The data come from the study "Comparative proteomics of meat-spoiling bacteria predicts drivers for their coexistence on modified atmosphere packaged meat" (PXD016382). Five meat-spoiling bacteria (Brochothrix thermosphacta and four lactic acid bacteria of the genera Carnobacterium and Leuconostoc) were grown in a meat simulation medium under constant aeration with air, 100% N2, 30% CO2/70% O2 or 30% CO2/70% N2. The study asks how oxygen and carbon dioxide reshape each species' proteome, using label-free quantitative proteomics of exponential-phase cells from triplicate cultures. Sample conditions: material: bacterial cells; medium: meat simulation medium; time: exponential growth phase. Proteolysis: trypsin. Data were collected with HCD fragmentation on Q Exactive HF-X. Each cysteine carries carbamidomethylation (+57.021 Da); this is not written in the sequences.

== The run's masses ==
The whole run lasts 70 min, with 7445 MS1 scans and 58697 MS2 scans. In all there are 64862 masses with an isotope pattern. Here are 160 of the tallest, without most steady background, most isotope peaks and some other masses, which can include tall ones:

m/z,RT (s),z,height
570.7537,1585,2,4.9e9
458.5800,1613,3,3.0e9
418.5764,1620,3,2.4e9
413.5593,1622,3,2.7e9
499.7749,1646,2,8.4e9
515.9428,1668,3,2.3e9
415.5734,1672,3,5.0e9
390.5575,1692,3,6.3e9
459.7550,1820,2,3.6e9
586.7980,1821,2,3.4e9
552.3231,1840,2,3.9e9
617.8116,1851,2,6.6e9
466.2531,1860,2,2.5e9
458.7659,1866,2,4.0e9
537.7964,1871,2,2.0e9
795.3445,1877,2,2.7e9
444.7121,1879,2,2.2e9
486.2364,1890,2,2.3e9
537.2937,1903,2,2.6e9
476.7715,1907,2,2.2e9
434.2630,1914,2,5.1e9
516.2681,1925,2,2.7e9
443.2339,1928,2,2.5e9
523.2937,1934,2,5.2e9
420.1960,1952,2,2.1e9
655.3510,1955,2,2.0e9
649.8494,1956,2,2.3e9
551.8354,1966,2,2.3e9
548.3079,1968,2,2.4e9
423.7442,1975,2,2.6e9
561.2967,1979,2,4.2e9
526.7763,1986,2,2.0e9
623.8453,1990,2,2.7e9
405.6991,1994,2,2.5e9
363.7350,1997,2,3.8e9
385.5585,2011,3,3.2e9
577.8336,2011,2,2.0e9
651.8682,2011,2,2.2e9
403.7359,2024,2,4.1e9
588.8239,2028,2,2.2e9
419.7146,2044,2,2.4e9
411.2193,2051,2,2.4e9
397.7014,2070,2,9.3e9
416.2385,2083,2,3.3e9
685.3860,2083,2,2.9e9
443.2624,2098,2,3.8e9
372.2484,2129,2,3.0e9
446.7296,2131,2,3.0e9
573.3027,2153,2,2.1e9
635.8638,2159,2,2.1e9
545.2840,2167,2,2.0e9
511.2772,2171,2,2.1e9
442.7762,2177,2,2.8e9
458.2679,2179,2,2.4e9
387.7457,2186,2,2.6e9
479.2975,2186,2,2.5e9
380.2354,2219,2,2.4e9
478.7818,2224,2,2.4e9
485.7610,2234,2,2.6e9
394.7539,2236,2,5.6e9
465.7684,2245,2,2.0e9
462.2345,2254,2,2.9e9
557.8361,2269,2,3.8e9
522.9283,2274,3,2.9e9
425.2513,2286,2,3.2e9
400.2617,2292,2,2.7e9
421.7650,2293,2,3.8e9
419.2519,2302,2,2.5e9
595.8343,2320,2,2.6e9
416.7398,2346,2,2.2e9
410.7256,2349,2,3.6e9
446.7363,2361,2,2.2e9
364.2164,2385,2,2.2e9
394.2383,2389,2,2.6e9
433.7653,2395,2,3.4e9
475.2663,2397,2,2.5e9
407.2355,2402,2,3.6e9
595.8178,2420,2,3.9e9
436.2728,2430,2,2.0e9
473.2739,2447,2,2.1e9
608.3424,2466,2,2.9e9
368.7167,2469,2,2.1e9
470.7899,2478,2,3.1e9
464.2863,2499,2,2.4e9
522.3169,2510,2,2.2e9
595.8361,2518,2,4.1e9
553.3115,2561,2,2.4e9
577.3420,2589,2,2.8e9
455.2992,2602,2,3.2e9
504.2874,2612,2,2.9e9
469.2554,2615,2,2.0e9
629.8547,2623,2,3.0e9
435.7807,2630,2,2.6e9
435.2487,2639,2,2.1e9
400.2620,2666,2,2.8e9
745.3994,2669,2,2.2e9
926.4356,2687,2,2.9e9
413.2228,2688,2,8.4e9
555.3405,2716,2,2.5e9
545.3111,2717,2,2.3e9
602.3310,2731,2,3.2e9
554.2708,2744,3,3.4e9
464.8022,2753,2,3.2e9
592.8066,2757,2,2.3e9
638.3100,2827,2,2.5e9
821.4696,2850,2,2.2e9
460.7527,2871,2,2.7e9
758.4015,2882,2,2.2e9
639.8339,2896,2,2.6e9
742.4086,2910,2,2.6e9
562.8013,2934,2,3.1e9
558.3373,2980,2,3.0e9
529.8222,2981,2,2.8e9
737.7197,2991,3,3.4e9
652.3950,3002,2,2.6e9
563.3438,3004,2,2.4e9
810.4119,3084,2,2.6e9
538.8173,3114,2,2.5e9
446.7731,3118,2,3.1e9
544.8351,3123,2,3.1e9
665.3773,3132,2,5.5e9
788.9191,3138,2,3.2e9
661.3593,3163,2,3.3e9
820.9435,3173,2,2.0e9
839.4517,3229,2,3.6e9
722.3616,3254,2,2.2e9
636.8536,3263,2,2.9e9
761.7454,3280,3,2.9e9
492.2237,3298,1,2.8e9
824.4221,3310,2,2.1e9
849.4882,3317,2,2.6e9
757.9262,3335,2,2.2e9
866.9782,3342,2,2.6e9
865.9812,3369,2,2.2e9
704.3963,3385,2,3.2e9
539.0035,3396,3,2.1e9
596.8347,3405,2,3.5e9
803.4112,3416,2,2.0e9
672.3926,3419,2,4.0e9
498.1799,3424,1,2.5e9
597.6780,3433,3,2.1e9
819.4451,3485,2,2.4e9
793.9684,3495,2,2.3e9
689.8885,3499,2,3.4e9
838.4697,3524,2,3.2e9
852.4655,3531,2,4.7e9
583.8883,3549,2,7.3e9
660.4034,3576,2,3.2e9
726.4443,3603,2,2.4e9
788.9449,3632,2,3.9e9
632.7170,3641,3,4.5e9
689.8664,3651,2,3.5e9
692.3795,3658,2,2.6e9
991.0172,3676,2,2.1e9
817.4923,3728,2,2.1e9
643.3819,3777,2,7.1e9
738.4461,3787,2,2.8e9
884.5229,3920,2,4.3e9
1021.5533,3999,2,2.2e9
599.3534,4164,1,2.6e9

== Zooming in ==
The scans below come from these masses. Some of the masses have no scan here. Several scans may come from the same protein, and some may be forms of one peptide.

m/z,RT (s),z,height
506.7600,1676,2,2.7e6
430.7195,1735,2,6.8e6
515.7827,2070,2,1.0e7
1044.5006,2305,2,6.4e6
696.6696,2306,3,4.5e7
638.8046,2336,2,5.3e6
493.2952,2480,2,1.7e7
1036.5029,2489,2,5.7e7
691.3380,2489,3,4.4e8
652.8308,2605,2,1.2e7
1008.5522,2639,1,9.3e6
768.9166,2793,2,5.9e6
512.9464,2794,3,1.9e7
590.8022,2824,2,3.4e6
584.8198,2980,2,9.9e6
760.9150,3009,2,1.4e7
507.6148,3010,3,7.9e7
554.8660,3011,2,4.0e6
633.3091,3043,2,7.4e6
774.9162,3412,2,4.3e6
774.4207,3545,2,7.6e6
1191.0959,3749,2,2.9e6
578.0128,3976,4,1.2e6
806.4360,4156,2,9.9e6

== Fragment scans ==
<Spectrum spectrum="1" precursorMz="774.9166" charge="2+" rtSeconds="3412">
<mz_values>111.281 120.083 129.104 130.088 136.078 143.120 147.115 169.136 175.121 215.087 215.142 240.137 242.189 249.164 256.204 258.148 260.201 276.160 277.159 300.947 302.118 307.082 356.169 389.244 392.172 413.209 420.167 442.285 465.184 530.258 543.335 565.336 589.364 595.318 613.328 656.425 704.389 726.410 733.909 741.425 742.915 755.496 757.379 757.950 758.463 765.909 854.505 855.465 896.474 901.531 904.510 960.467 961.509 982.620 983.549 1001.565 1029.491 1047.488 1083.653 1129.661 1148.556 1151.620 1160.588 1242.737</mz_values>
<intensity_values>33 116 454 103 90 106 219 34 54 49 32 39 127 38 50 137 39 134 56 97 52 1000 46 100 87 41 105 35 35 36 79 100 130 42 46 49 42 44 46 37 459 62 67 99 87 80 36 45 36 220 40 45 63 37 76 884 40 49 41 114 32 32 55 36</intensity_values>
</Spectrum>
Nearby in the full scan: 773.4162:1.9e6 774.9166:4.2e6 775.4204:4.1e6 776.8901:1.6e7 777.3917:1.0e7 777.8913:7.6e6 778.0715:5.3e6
Interpretation: (+27.99)-MM(+15.99)IKPSIDSLLEK - 0.65; (+27.99)-M(+15.99)MIKPSIDSLLEK - 0.20
Annotation under the best match:
- 147.115: y1
- 276.160: y2
- 389.244: y3
- 589.364: y5
- 704.389: y6
- 904.510: y8
- 1001.565: y9
- 1129.661: y10
- 565.336: y10^2
- 1242.737: y11
- 307.082: b2
- 420.167: b3
- 960.467: b8
- 1160.588: b10
- 129.104: y1-18
- 130.088: y1-17
- 258.148: y2-18
- 983.549: y9-18
- 356.169: b3-64
- 530.258: b4-18
- 1029.491: b9-18
- 392.172: a3
- 742.915: parent-64^2
- 765.909: parent-18^2
- 242.189: int. IK
- 413.209: int. PSID
- 613.328: int. PSIDSL

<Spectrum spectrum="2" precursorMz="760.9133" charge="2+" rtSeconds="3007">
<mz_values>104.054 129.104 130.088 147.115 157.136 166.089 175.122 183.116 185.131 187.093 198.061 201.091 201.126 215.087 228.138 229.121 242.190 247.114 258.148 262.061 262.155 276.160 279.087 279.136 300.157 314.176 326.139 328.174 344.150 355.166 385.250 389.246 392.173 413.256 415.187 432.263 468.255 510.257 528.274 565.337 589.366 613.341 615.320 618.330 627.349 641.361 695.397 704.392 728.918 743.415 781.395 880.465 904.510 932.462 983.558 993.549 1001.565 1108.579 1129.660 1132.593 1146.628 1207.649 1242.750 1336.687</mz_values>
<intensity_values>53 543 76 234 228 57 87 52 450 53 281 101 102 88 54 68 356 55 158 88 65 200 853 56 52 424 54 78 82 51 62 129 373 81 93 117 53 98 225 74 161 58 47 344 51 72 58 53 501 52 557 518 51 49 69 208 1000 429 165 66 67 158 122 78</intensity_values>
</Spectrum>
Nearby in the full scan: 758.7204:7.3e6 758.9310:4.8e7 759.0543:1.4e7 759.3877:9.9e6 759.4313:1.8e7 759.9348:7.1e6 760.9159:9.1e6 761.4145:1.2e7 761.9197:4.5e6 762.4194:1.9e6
Interpretation: MM(+15.99)IKPSIDSLLEK - 0.85
Annotation:
- 147.115: y1
- 276.160: y2
- 389.246: y3
- 589.366: y5
- 704.392: y6
- 904.510: y8
- 1001.565: y9
- 1129.660: y10
- 565.337: y10^2
- 1242.750: y11
- 695.397: y12^2
- 279.087: b2
- 392.173: b3
- 510.257: b9^2
- 1132.593: b10
- 129.104: y1-18
- 130.088: y1-17
- 258.148: y2-18
- 983.558: y9-18
- 215.087: b2-64
- 328.174: b3-64
- 728.918: parent-64^2
- 104.054: Imm-M
Probably co-isolated: IAEVDIVYGEGISR, charge 2, m/z 760.91; its peaks: y1 175.122, b2 185.131, y2 262.155, b3 314.176, y4 432.263, b5 528.274, y6 618.330, b6 641.361, y7 781.395, y8 880.465, y9 993.549, y10 1108.579, y11 1207.649, y12 1336.687

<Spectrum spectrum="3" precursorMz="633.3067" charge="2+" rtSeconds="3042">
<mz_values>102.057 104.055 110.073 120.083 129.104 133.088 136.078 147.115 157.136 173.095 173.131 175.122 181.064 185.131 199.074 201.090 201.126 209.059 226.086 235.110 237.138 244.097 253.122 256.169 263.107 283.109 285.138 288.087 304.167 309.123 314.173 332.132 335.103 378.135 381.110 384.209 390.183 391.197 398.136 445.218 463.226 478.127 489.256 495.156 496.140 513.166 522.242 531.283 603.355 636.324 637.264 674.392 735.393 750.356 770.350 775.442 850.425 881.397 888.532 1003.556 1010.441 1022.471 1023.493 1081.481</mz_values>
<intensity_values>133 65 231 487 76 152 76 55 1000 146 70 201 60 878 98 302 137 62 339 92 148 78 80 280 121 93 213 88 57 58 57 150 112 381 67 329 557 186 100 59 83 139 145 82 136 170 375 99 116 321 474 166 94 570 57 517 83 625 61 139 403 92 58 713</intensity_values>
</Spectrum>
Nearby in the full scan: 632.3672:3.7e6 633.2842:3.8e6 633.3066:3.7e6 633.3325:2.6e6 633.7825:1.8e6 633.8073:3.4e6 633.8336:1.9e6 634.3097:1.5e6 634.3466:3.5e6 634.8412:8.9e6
Interpretation: ALAEMLDMSER - 0.99
Annotation:
- 175.122: y1
- 304.167: y2
- 391.197: y3
- 522.242: y4
- 637.264: y5
- 750.356: y6
- 881.397: y7
- 1010.441: y8
- 1081.481: y9
- 185.131: b2
- 256.169: b3
- 157.136: a2
- 173.095: int. AE-28
- 201.090: int. AE
- 314.173: int. LAE
- 332.132: int. AEM
- 445.218: int. LAEM
- 102.057: Imm-E
- 104.055: Imm-M
Probably co-isolated: FDDITASLVER, charge 2, m/z 633.33; its peaks: b2 263.107, b3 378.135, y5 603.355, y6 674.392, y7 775.442, y8 888.532, y9 1003.556

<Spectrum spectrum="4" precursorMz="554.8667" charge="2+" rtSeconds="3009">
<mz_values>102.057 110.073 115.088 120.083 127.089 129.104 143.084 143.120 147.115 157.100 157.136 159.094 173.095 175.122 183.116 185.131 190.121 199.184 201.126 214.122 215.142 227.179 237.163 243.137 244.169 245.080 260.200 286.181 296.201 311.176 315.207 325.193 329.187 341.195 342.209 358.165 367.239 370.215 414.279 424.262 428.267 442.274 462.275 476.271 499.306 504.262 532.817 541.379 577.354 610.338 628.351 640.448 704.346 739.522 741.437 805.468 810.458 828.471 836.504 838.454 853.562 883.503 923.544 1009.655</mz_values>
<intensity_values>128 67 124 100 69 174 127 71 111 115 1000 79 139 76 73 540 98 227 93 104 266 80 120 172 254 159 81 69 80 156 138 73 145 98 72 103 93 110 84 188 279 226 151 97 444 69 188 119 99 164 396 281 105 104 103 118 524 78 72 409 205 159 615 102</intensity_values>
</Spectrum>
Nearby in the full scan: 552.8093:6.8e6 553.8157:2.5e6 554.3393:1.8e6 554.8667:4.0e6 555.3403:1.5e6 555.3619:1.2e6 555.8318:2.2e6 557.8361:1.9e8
Interpretation: VGVNVVIIAPK - 0.99
Annotation:
- 147.115: y1
- 244.169: y2
- 315.207: y3
- 541.379: y5
- 640.448: y6
- 739.522: y7
- 853.562: y8
- 1009.655: y10
- 157.100: b2
- 370.215: b4
- 129.104: a2

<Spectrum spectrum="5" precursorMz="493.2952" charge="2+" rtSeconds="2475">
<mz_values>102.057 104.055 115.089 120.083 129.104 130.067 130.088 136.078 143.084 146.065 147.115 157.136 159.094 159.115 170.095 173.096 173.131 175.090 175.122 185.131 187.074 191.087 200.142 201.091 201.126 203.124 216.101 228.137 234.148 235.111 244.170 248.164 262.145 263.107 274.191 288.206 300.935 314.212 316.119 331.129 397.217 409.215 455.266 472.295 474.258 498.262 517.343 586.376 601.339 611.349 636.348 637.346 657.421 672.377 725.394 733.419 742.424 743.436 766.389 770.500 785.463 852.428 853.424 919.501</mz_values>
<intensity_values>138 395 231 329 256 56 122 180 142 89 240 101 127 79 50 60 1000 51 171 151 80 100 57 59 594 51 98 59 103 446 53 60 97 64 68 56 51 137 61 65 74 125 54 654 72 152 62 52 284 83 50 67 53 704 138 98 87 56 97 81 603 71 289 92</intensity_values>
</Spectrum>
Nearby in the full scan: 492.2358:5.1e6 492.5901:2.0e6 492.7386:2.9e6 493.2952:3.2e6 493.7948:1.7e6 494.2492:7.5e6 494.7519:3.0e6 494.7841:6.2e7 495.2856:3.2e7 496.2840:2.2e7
Interpretation: SLLAEPTVR - 0.99
Annotation:
- 175.122: y1
- 274.191: y2
- 472.295: y4
- 601.339: y5
- 672.377: y6
- 785.463: y7
- 201.126: b2
- 314.212: b3
- 611.349: b6
- 455.266: y4-17
- 228.137: y4-17^2
- 173.131: a2
- 157.136: int. LA-28
- 173.096: int. AE-28
- 185.131: int. LA
- 201.091: int. AE
- 102.057: Imm-E

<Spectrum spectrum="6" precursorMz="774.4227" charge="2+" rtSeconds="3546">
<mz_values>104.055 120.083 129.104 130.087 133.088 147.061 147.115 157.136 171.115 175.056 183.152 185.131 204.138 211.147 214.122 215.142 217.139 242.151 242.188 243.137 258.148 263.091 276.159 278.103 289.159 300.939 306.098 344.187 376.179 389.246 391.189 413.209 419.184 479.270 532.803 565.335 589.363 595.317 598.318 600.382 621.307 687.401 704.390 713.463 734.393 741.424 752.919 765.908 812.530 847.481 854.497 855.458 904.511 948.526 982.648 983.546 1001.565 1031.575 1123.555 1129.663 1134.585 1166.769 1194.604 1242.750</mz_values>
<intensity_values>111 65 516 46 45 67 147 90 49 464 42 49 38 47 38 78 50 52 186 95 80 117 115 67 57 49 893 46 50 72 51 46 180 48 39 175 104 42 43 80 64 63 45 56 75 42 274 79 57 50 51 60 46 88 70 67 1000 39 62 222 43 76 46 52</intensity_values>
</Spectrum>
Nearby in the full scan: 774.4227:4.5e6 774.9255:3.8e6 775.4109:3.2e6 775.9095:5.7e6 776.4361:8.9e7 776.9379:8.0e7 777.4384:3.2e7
Against scan 2, this peptide measures about 27.02 Da heavier. The peaks in common include scan 2's y3, y5, y6, y8, y9, y10, y10^2 and y11. Shifted by that mass: that scan's b2 to 306.098, b3 to 419.184.
Interpretation: (+43.01)-MMIKPSIDSLLEK - 0.90
Annotation:
- 147.115: y1
- 276.159: y2
- 389.246: y3
- 589.363: y5
- 704.390: y6
- 904.511: y8
- 1001.565: y9
- 1129.663: y10
- 565.335: y10^2
- 1242.750: y11
- 687.401: y12^2
- 175.056: b1
- 306.098: b2
- 419.184: b3
- 129.104: y1-18
- 130.087: y1-17
- 258.148: y2-18
- 344.187: y6-17^2
- 983.546: y9-18
- 147.061: a1
- 278.103: a2
- 391.189: a3
- 765.908: parent-17^2
- 215.142: int. LE-28
- 242.188: int. IK
- 243.137: int. LE
- 413.209: int. PSID
- 104.055: Imm-M

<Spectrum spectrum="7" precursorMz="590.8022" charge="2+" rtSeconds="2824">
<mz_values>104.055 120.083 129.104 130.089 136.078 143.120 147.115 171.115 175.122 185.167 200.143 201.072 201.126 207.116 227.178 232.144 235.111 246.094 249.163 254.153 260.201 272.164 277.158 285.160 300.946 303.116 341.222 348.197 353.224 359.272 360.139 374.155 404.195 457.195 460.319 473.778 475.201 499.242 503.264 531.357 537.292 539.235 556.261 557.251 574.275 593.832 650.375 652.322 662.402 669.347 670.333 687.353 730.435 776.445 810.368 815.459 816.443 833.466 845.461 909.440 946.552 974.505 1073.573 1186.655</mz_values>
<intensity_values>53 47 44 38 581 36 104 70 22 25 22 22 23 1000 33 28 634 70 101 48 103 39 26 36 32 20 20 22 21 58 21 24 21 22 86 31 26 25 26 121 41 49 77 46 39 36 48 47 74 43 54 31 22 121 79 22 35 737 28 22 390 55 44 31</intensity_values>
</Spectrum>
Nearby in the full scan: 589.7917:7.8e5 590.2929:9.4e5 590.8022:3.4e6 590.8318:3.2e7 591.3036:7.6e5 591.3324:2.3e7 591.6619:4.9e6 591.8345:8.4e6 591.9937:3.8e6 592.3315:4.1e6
Interpretation: GLTVCFVGDGR - 0.90
Annotation:
- 175.122: y1
- 232.144: y2
- 404.195: y4
- 503.264: y5
- 810.368: y7
- 909.440: y8
- 171.115: b2
- 272.164: b3
- 254.153: b3-18
- 353.224: b4-18
- 143.120: a2
- 120.083: Imm-F
Probably co-isolated: AYIGNMATVIK, charge 2, m/z 590.83; its peaks: y1 147.115, b2 235.111, y2 260.201, b3 348.197, y3 359.272, y4 460.319, y5 531.357, y6 662.402, y7 776.445, y8 833.466, y9 946.552

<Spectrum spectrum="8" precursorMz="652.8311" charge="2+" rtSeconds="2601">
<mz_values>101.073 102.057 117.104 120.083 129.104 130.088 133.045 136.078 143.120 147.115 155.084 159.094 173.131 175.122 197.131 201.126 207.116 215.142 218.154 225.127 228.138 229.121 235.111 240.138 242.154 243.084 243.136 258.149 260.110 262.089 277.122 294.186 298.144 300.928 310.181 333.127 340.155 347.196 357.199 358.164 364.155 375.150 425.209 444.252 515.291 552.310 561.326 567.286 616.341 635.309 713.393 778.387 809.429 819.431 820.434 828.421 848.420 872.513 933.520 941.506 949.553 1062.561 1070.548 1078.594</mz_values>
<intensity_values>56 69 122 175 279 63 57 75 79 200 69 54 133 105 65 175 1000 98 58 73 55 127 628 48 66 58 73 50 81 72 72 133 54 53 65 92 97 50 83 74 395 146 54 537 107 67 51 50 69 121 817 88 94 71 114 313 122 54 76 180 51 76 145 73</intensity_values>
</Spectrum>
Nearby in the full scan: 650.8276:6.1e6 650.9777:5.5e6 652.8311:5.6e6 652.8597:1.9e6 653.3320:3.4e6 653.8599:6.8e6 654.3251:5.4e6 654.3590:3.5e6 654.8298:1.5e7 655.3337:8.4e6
Interpretation: SFELDPTAPAEK - 0.98
Annotation:
- 147.115: y1
- 347.196: y3
- 444.252: y4
- 515.291: y5
- 616.341: y6
- 713.393: y7
- 357.199: y7^2
- 828.421: y8
- 941.506: y9
- 1070.548: y10
- 235.111: b2
- 364.155: b3
- 129.104: y1-18
- 130.088: y1-17
- 258.149: y2-18
- 207.116: a2
- 201.126: int. LD-28
- 215.142: int. EL-28
- 225.127: int. EL-18
- 229.121: int. LD
- 240.138: int. APA
- 243.136: int. EL
- 277.122: int. FE
- 298.144: int. PAE
- 340.155: int. ELD-18
- 358.164: int. ELD
- 567.286: int. PTAPAE
- 102.057: Imm-E
- 120.083: Imm-F

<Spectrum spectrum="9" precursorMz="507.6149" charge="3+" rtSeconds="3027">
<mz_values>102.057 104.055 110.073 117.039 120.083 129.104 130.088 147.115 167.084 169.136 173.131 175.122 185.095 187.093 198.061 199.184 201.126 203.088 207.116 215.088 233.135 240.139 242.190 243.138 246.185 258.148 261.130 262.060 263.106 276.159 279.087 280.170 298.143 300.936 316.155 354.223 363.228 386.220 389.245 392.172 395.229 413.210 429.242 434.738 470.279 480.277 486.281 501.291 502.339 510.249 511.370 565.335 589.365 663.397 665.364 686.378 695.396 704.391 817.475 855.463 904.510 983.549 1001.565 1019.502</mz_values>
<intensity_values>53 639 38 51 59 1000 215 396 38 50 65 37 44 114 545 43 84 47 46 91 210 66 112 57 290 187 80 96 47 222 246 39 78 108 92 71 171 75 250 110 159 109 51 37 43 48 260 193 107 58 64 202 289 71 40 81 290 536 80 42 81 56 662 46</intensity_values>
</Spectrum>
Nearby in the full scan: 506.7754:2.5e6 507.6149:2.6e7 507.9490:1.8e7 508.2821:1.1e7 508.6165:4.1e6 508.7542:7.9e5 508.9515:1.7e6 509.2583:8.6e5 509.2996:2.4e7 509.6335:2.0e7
Same neutral mass as scan 2, at another charge and at about the same time. The peaks in common include that scan's y2, y3, y5, y6, y8, y9, y10^2 and y12^2.
Interpretation: MM(+15.99)IKPSIDSLLEK - 0.95
Annotation:
- 147.115: y1
- 276.159: y2
- 389.245: y3
- 589.365: y5
- 704.391: y6
- 817.475: y7
- 904.510: y8
- 1001.565: y9
- 501.291: y9^2
- 565.335: y10^2
- 695.396: y12^2
- 279.087: b2
- 392.172: b3
- 1019.502: b9
- 129.104: y1-18
- 130.088: y1-17
- 258.148: y2-18
- 686.378: y6-18
- 983.549: y9-18
- 663.397: y12-64^2
- 215.088: b2-64
- 486.281: parent-64^3
- 167.084: int. PS-18
- 173.131: int. SI-28
- 185.095: int. PS
- 201.126: int. SI
- 233.135: int. M(+15.99)I-28
- 242.190: int. IK
- 243.138: int. LE
- 261.130: int. M(+15.99)I
- 298.143: int. SID-18
- 316.155: int. SID
- 413.210: int. PSID
- 429.242: int. IDSL
- 102.057: Imm-E
- 104.055: Imm-M

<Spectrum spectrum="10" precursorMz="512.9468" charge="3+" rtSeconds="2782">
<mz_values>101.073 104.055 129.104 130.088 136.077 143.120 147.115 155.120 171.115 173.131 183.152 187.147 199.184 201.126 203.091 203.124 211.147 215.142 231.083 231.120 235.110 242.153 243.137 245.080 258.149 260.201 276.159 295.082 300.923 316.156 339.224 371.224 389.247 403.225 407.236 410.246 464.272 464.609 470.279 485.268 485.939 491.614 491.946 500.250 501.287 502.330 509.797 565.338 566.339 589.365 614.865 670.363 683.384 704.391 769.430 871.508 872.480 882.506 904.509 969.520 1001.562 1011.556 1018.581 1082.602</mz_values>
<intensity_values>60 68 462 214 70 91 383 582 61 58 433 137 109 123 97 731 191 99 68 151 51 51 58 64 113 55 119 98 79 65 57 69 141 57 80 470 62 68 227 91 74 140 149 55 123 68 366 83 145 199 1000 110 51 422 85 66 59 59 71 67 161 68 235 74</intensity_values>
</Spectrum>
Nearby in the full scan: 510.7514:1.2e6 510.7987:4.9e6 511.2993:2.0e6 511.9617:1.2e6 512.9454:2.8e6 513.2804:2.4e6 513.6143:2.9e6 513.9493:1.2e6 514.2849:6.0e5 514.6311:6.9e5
Relative to scan 9, the neutral mass is about 16.00 Da heavier. Recurring here: scan 9's y2, y3, y5, y6, y8, y9, y9^2 and y10^2. Shifted by that mass: that scan's b2 to 295.082.
Interpretation: M(+15.99)M(+15.99)IKPSIDSLLEK - 0.99
Annotation:
- 147.115: y1
- 276.159: y2
- 389.247: y3
- 502.330: y4
- 589.365: y5
- 704.391: y6
- 904.509: y8
- 1001.562: y9
- 501.287: y9^2
- 565.338: y10^2
- 295.082: b2
- 129.104: y1-18
- 130.088: y1-17
- 258.149: y2-18
- 231.083: b2-64
- 491.614: parent-64^3
- 316.156: int. SID
- 104.055: Imm-M
- 491.946: parent-64^3+i
Probably co-isolated: VADEIEIVGIHDTK, charge 3, m/z 513.61; its peaks: b2 171.115, y4 500.250, y6 670.363, y7 769.430, y9 1011.556

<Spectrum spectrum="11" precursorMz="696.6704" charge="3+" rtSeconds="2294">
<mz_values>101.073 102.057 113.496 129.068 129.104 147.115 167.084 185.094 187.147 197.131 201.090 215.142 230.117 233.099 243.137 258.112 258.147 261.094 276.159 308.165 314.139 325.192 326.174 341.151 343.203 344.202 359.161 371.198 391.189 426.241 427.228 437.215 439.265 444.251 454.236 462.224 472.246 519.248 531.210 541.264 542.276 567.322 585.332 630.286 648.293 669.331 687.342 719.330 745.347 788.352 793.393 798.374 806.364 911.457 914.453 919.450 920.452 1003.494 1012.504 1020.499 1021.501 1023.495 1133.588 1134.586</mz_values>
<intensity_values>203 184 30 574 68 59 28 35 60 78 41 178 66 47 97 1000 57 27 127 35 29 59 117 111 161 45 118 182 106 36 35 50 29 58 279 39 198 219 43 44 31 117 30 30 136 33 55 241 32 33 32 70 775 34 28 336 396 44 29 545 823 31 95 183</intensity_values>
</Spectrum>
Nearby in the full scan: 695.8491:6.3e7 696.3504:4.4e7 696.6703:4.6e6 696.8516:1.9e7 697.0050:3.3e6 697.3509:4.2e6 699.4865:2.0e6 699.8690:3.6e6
Interpretation: EMLEKPNSM(+15.99)TLENYSSAK - 0.90
Annotation:
- 147.115: y1
- 669.331: y6
- 798.374: y7
- 911.457: y8
- 1012.504: y9
- 793.393: y14^2
- 914.453: y16^2
- 261.094: b2
- 129.104: y1-18
- 102.057: a1
- 233.099: a2
Probably co-isolated: GAEITISAEGADEK, charge 2, m/z 695.85; its peaks: b2 129.068, b3 258.112, y2 276.159, b4 371.198, y3 391.189, y4 462.224, b5 472.246, y5 519.248, b6 585.332, y6 648.293, y7 719.330, y8 806.364, y9 919.450, y10 1020.499, y11 1133.588

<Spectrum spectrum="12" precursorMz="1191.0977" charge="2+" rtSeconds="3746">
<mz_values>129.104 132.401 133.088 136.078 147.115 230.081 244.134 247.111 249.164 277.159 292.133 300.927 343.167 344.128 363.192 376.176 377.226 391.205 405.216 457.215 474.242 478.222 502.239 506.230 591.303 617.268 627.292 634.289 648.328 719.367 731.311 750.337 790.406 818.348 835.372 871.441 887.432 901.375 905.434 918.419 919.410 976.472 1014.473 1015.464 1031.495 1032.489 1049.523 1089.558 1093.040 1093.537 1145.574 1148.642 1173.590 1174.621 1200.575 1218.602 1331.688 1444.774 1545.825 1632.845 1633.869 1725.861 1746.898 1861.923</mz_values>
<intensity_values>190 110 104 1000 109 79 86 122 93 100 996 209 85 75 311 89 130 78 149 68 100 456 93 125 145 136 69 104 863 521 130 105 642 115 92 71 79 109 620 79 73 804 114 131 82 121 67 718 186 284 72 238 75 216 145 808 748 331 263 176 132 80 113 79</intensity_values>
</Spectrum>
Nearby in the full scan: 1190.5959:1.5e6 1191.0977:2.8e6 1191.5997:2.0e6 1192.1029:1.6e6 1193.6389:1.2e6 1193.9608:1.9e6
Interpretation: GAYLNDNSTLLELADAAGLDSEK with an M+1 precursor - 0.99
Annotation:
- 147.115: y1
- 363.192: y3
- 478.222: y4
- 591.303: y5
- 648.328: y6
- 719.367: y7
- 790.406: y8
- 905.434: y9
- 976.472: y10
- 1089.558: y11
- 1218.602: y12
- 1331.688: y13
- 1444.774: y14
- 1545.825: y15
- 1632.845: y16
- 1746.898: y17
- 1861.923: y18
- 292.133: b3
- 405.216: b4
- 634.289: b6
- 835.372: b8
- 129.104: y1-18
- 502.239: b5-17
- 617.268: b6-17
- 731.311: b7-17
- 818.348: b8-17
- 1031.495: b10-18
- 1145.574: b11-17
- 377.226: a4
- 230.081: int. ND
- 249.164: int. YL-28
- 277.159: int. YL
- 343.167: int. LND
- 344.128: int. NDN
- 391.205: int. YLN
- 506.230: int. YLND
- 136.078: Imm-Y

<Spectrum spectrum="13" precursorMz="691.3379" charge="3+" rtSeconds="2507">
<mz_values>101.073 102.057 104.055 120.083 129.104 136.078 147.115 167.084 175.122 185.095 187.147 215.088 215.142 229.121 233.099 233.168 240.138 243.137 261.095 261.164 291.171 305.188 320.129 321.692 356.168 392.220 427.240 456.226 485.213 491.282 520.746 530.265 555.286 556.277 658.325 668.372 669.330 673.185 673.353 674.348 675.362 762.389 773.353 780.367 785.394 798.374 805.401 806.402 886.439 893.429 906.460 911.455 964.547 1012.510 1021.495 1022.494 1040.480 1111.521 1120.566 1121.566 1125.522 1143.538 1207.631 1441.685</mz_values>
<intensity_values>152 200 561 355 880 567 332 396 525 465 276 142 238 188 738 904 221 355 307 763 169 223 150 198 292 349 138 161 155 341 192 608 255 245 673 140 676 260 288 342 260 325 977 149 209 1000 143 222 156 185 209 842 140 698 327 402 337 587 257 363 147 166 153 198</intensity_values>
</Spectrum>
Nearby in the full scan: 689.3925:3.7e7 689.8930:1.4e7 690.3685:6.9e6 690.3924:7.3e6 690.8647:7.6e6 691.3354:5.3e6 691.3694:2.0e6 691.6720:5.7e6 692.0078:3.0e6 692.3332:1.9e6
Relative to scan 11, the neutral mass is about 16.00 Da lighter. The peaks in common include scan 11's b2, y1, y6, y7, y8 and y9. Moved by the same mass, divided by the ion's charge: that scan's y14^2 to 785.394, y16^2 to 906.460.
Interpretation: EMLEKPNSMTLENYSSAK - 0.99
Annotation:
- 147.115: y1
- 305.188: y3
- 392.220: y4
- 555.286: y5
- 669.330: y6
- 798.374: y7
- 911.455: y8
- 1012.510: y9
- 1441.685: y13
- 785.394: y14^2
- 906.460: y16^2
- 261.095: b2
- 129.104: y1-18
- 780.367: y7-18
- 356.168: b3-18
- 485.213: b4-18
- 102.057: a1
- 233.099: a2
- 427.240: int. KPNS
- 104.055: Imm-M
- 136.078: Imm-Y

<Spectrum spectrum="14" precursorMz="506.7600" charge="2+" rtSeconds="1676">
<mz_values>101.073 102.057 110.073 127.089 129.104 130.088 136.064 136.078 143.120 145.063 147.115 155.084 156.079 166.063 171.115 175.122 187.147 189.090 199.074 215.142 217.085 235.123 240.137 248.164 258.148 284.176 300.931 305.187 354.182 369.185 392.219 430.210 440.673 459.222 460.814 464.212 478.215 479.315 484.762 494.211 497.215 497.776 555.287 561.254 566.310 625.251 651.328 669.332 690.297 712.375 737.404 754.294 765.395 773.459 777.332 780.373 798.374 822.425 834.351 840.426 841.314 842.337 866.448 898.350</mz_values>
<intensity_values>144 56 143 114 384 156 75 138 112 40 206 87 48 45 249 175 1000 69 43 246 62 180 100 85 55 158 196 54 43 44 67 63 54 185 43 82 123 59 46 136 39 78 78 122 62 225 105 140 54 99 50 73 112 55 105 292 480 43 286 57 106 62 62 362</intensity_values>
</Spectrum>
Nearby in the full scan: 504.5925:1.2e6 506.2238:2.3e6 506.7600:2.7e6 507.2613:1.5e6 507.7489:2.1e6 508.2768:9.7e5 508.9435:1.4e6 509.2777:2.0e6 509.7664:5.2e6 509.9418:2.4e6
Compared with scan 13, this peptide measures about 1059.49 Da lighter. Recurring here: that scan's y1, y3, y4, y5, y6 and y7.
Interpretation: TLENYSSAK - 0.99
Annotation:
- 147.115: y1
- 305.187: y3
- 392.219: y4
- 555.287: y5
- 669.332: y6
- 798.374: y7
- 215.142: b2
- 129.104: y1-18
- 130.088: y1-17
- 187.147: a2
- 102.057: Imm-E
- 136.078: Imm-Y

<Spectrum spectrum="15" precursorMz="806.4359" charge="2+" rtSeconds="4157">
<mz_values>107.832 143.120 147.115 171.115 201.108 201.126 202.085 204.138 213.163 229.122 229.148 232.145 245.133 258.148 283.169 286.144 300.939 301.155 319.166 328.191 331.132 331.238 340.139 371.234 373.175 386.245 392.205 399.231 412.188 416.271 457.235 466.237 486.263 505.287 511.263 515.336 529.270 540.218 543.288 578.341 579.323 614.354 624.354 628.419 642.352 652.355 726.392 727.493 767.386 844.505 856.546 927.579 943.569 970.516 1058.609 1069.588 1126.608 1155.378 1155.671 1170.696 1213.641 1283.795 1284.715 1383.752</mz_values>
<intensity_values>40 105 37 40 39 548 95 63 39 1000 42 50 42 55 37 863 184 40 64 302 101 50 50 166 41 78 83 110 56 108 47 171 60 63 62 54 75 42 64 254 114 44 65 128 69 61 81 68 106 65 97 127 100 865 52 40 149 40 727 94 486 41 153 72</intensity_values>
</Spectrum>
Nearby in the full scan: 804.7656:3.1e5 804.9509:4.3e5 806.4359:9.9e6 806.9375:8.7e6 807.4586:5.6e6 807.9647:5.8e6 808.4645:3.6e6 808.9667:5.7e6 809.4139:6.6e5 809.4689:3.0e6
Interpretation: DLGISGVPFFLFDGK - 0.99
Annotation:
- 147.115: y1
- 204.138: y2
- 319.166: y3
- 466.237: y4
- 579.323: y5
- 726.392: y6
- 970.516: y8
- 1069.588: y9
- 1126.608: y10
- 1213.641: y11
- 1383.752: y13
- 229.122: b2
- 286.144: b3
- 399.231: b4
- 486.263: b5
- 543.288: b6
- 642.352: b7
- 301.155: y3-18
- 201.126: a2
- 258.148: a3
- 371.234: a4
- 143.120: int. LG-28
- 171.115: int. LG
- 245.133: int. PF
- 392.205: int. PFF
- 505.287: int. PFFL
- 652.355: int. PFFLF
- 767.386: int. PFFLFD

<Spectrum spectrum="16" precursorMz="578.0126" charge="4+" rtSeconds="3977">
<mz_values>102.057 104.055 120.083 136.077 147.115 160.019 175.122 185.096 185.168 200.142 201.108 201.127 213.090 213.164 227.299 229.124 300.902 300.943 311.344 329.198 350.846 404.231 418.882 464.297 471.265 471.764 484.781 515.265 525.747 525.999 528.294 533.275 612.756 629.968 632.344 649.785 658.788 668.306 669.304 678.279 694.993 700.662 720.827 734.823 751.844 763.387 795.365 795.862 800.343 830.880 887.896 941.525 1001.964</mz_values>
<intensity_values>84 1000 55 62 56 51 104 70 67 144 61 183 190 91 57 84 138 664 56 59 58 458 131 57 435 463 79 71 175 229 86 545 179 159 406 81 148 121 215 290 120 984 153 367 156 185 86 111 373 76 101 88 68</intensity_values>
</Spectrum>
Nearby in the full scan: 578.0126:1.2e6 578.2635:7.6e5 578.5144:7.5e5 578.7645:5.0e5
Interpretation: no peptide assigned

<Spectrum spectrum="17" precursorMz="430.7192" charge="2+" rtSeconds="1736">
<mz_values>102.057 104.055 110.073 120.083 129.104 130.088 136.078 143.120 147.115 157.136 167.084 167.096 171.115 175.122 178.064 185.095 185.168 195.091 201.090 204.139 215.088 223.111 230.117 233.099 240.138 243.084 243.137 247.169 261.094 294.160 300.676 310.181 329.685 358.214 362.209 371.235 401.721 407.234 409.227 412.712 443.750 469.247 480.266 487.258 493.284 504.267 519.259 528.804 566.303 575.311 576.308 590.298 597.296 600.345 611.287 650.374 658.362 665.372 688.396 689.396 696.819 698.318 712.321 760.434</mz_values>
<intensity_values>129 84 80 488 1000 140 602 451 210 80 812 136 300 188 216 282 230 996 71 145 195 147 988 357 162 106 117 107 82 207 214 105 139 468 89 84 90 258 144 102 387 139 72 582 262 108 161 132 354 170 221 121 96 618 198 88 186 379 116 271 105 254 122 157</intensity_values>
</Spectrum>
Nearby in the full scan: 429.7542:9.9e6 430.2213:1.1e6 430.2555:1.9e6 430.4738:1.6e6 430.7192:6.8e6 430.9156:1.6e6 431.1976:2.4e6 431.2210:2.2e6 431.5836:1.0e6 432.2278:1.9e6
Against scan 13, the neutral mass is about 1211.57 Da lighter. Shared peaks include that scan's b2. Shifted by that mass, divided by the ion's charge: scan 13's y13 to 230.117 (y2 here), y16^2 to 300.676 (y5^2 here).
Interpretation: EMLEKPN - 0.90
Annotation:
- 230.117: y2
- 358.214: y3
- 487.258: y4
- 600.345: y5
- 300.676: y5^2
- 261.094: b2
- 469.247: y4-18
- 243.084: b2-18
- 102.057: a1
- 233.099: a2
- 371.235: int. LEK
- 104.055: Imm-M

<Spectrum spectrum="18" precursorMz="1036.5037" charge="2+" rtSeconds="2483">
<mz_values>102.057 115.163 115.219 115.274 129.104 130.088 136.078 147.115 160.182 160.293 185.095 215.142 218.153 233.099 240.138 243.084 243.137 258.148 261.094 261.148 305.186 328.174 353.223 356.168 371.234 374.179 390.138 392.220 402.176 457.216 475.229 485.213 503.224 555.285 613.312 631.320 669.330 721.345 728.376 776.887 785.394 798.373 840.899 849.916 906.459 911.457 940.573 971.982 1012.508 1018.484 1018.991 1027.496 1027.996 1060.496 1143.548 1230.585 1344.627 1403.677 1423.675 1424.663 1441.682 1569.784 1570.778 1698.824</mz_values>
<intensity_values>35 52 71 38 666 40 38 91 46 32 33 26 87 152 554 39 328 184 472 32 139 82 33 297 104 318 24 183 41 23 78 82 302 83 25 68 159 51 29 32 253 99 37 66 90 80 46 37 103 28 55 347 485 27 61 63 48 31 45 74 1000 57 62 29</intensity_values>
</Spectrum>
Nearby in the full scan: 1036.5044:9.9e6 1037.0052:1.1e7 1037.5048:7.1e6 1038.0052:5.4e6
Same neutral mass as scan 13, at another charge and at about the same time. The peaks in common include scan 13's y5, y6, y7, y8, y9, y13, y14^2 and y16^2.
Interpretation: EMLEKPNSMTLENYSSAK - 0.99
Annotation:
- 147.115: y1
- 218.153: y2
- 305.186: y3
- 392.220: y4
- 555.285: y5
- 669.330: y6
- 798.373: y7
- 911.457: y8
- 1012.508: y9
- 1143.548: y10
- 1230.585: y11
- 1344.627: y12
- 1441.682: y13
- 721.345: y13^2
- 1569.784: y14
- 785.394: y14^2
- 1698.824: y15
- 849.916: y15^2
- 906.459: y16^2
- 971.982: y17^2
- 261.094: b2
- 374.179: b3
- 503.224: b4
- 631.320: b5
- 728.376: b6
- 1060.496: b9
- 1403.677: b12
- 840.899: b14^2
- 129.104: y1-18
- 130.088: y1-17
- 1423.675: y13-18
- 1424.663: y13-17
- 776.887: y14-17^2
- 243.084: b2-18
- 356.168: b3-18
- 485.213: b4-18
- 613.312: b5-18
- 102.057: a1
- 233.099: a2
- 475.229: a4
- 1027.496: parent-18^2
- 1027.996: parent-17^2
- 215.142: int. TL
- 240.138: int. EK-18
- 243.137: int. LE
- 258.148: int. EK
- 353.223: int. LEK-18
- 371.234: int. LEK
- 136.078: Imm-Y
- 1570.778: y14+i

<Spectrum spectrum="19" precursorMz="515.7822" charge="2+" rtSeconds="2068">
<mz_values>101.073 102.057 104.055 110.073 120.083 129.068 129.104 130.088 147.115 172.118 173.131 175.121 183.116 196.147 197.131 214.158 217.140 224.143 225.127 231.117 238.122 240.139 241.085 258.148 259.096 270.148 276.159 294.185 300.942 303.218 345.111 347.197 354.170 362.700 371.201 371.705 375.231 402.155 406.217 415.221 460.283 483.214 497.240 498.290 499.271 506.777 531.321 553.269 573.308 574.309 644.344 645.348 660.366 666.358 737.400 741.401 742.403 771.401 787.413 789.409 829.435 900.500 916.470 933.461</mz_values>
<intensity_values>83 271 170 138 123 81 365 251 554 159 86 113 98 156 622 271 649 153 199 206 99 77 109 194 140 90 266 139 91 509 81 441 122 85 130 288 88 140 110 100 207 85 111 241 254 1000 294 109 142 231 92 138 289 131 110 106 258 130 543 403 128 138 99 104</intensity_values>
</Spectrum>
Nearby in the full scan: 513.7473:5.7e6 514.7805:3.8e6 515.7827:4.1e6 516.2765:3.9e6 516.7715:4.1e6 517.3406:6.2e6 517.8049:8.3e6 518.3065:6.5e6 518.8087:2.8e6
Interpretation: QLEEALAEK - 0.99
Annotation:
- 147.115: y1
- 276.159: y2
- 347.197: y3
- 460.283: y4
- 531.321: y5
- 660.366: y6
- 789.409: y7
- 371.201: b3
- 129.104: y1-18
- 130.088: y1-17
- 258.148: y2-18
- 771.401: y7-18
- 224.143: b2-18
- 225.127: b2-17
- 354.170: b3-17
- 483.214: b4-17
- 553.269: b5-18
- 666.358: b6-18
- 737.400: b7-18
- 101.073: a1
- 214.158: a2
- 506.777: parent-18^2
- 102.057: Imm-E

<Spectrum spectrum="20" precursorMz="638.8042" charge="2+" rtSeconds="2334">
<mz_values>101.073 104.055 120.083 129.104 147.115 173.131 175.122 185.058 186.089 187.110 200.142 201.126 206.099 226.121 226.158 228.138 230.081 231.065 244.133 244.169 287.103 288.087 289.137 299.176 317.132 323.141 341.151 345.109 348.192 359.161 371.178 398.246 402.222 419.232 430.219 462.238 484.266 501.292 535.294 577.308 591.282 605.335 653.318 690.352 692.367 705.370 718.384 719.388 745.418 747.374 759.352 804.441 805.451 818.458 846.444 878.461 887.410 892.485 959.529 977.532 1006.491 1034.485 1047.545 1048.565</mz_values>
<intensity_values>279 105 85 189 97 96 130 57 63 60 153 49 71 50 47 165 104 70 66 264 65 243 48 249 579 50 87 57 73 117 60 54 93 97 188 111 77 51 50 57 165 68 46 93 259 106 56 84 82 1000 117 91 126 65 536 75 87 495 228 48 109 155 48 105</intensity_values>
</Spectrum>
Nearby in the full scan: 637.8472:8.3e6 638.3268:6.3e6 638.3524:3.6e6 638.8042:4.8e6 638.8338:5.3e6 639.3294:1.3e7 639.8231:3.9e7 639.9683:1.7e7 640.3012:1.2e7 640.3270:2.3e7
Interpretation: DNDQVQMDALK - 0.90
Annotation:
- 147.115: y1
- 577.308: y5
- 705.370: y6
- 804.441: y7
- 230.081: b2
- 345.109: b3
- 129.104: y1-18
- 101.073: Imm-Q
- 104.055: Imm-M
Probably co-isolated: MGQLVGVEASER, charge 2, m/z 638.33; its peaks: y1 175.122, b3 317.132, b4 430.219, y4 462.238, y5 591.282, y6 690.352, y7 747.374, y8 846.444, y9 959.529

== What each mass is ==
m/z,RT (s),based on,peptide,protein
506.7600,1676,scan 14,TLENYSSAK,rpoZ
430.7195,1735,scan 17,EMLEKPN,rpoZ
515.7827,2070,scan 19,QLEEALAEK,Uncharacterized protein (A0A1D2LG39)
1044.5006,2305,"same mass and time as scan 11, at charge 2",EMLEKPNSM(+15.99)TLENYSSAK,rpoZ
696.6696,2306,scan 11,EMLEKPNSM(+15.99)TLENYSSAK,rpoZ
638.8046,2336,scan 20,DNDQVQMDALK,murP
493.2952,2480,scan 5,SLLAEPTVR,Uncharacterized protein (A0A1D2LG39)
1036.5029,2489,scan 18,EMLEKPNSMTLENYSSAK,rpoZ
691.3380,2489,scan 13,EMLEKPNSMTLENYSSAK,rpoZ
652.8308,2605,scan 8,SFELDPTAPAEK,DsbA family oxidoreductase (A0A1D2L0D1)
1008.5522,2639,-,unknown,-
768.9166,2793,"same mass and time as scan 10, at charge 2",M(+15.99)M(+15.99)IKPSIDSLLEK,rpoZ
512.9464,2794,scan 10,M(+15.99)M(+15.99)IKPSIDSLLEK,rpoZ
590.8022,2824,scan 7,GLTVCFVGDGR,argF
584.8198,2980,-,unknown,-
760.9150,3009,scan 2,MM(+15.99)IKPSIDSLLEK,rpoZ
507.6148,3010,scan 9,MM(+15.99)IKPSIDSLLEK,rpoZ
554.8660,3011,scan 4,VGVNVVIIAPK,argF
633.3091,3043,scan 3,ALAEMLDMSER,Uncharacterized protein (A0A1D2LG39)
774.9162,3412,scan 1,(+27.99)-MM(+15.99)IKPSIDSLLEK (site uncertain),rpoZ
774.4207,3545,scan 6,(+43.01)-MMIKPSIDSLLEK,rpoZ
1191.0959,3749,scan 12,GAYLNDNSTLLELADAAGLDSEK with an M+1 precursor,DsbA family oxidoreductase (A0A1D2L0D1)
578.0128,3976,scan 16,unknown,-
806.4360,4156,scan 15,DLGISGVPFFLFDGK,DsbA family oxidoreductase (A0A1D2L0D1)

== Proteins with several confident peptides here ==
- Scans 1, 2, 6, 9, 10, 11, 13, 14, 17 and 18: 4 peptides of DNA-directed RNA polymerase subunit omega (rpoZ, A0A291KIU7). These scans cover residues 1-13 and 30-47 of its 71 residues.
- Scans 3, 5 and 19: 3 peptides of Uncharacterized protein (CNY62_07310, A0A1D2LG39). These scans cover residues 39-49, 96-104 and 218-226 of its 341 residues.
- Scans 4 and 7: 2 peptides of Ornithine carbamoyltransferase (argF, A0A1D2LJ83). These scans cover residues 152-162 and 176-186 of its 327 residues.
- Scans 8, 12 and 15: 3 peptides of DsbA family oxidoreductase (BTBSAS_180002, A0A1D2L0D1). These scans cover residues 37-48, 126-148 and 171-185 of its 230 residues.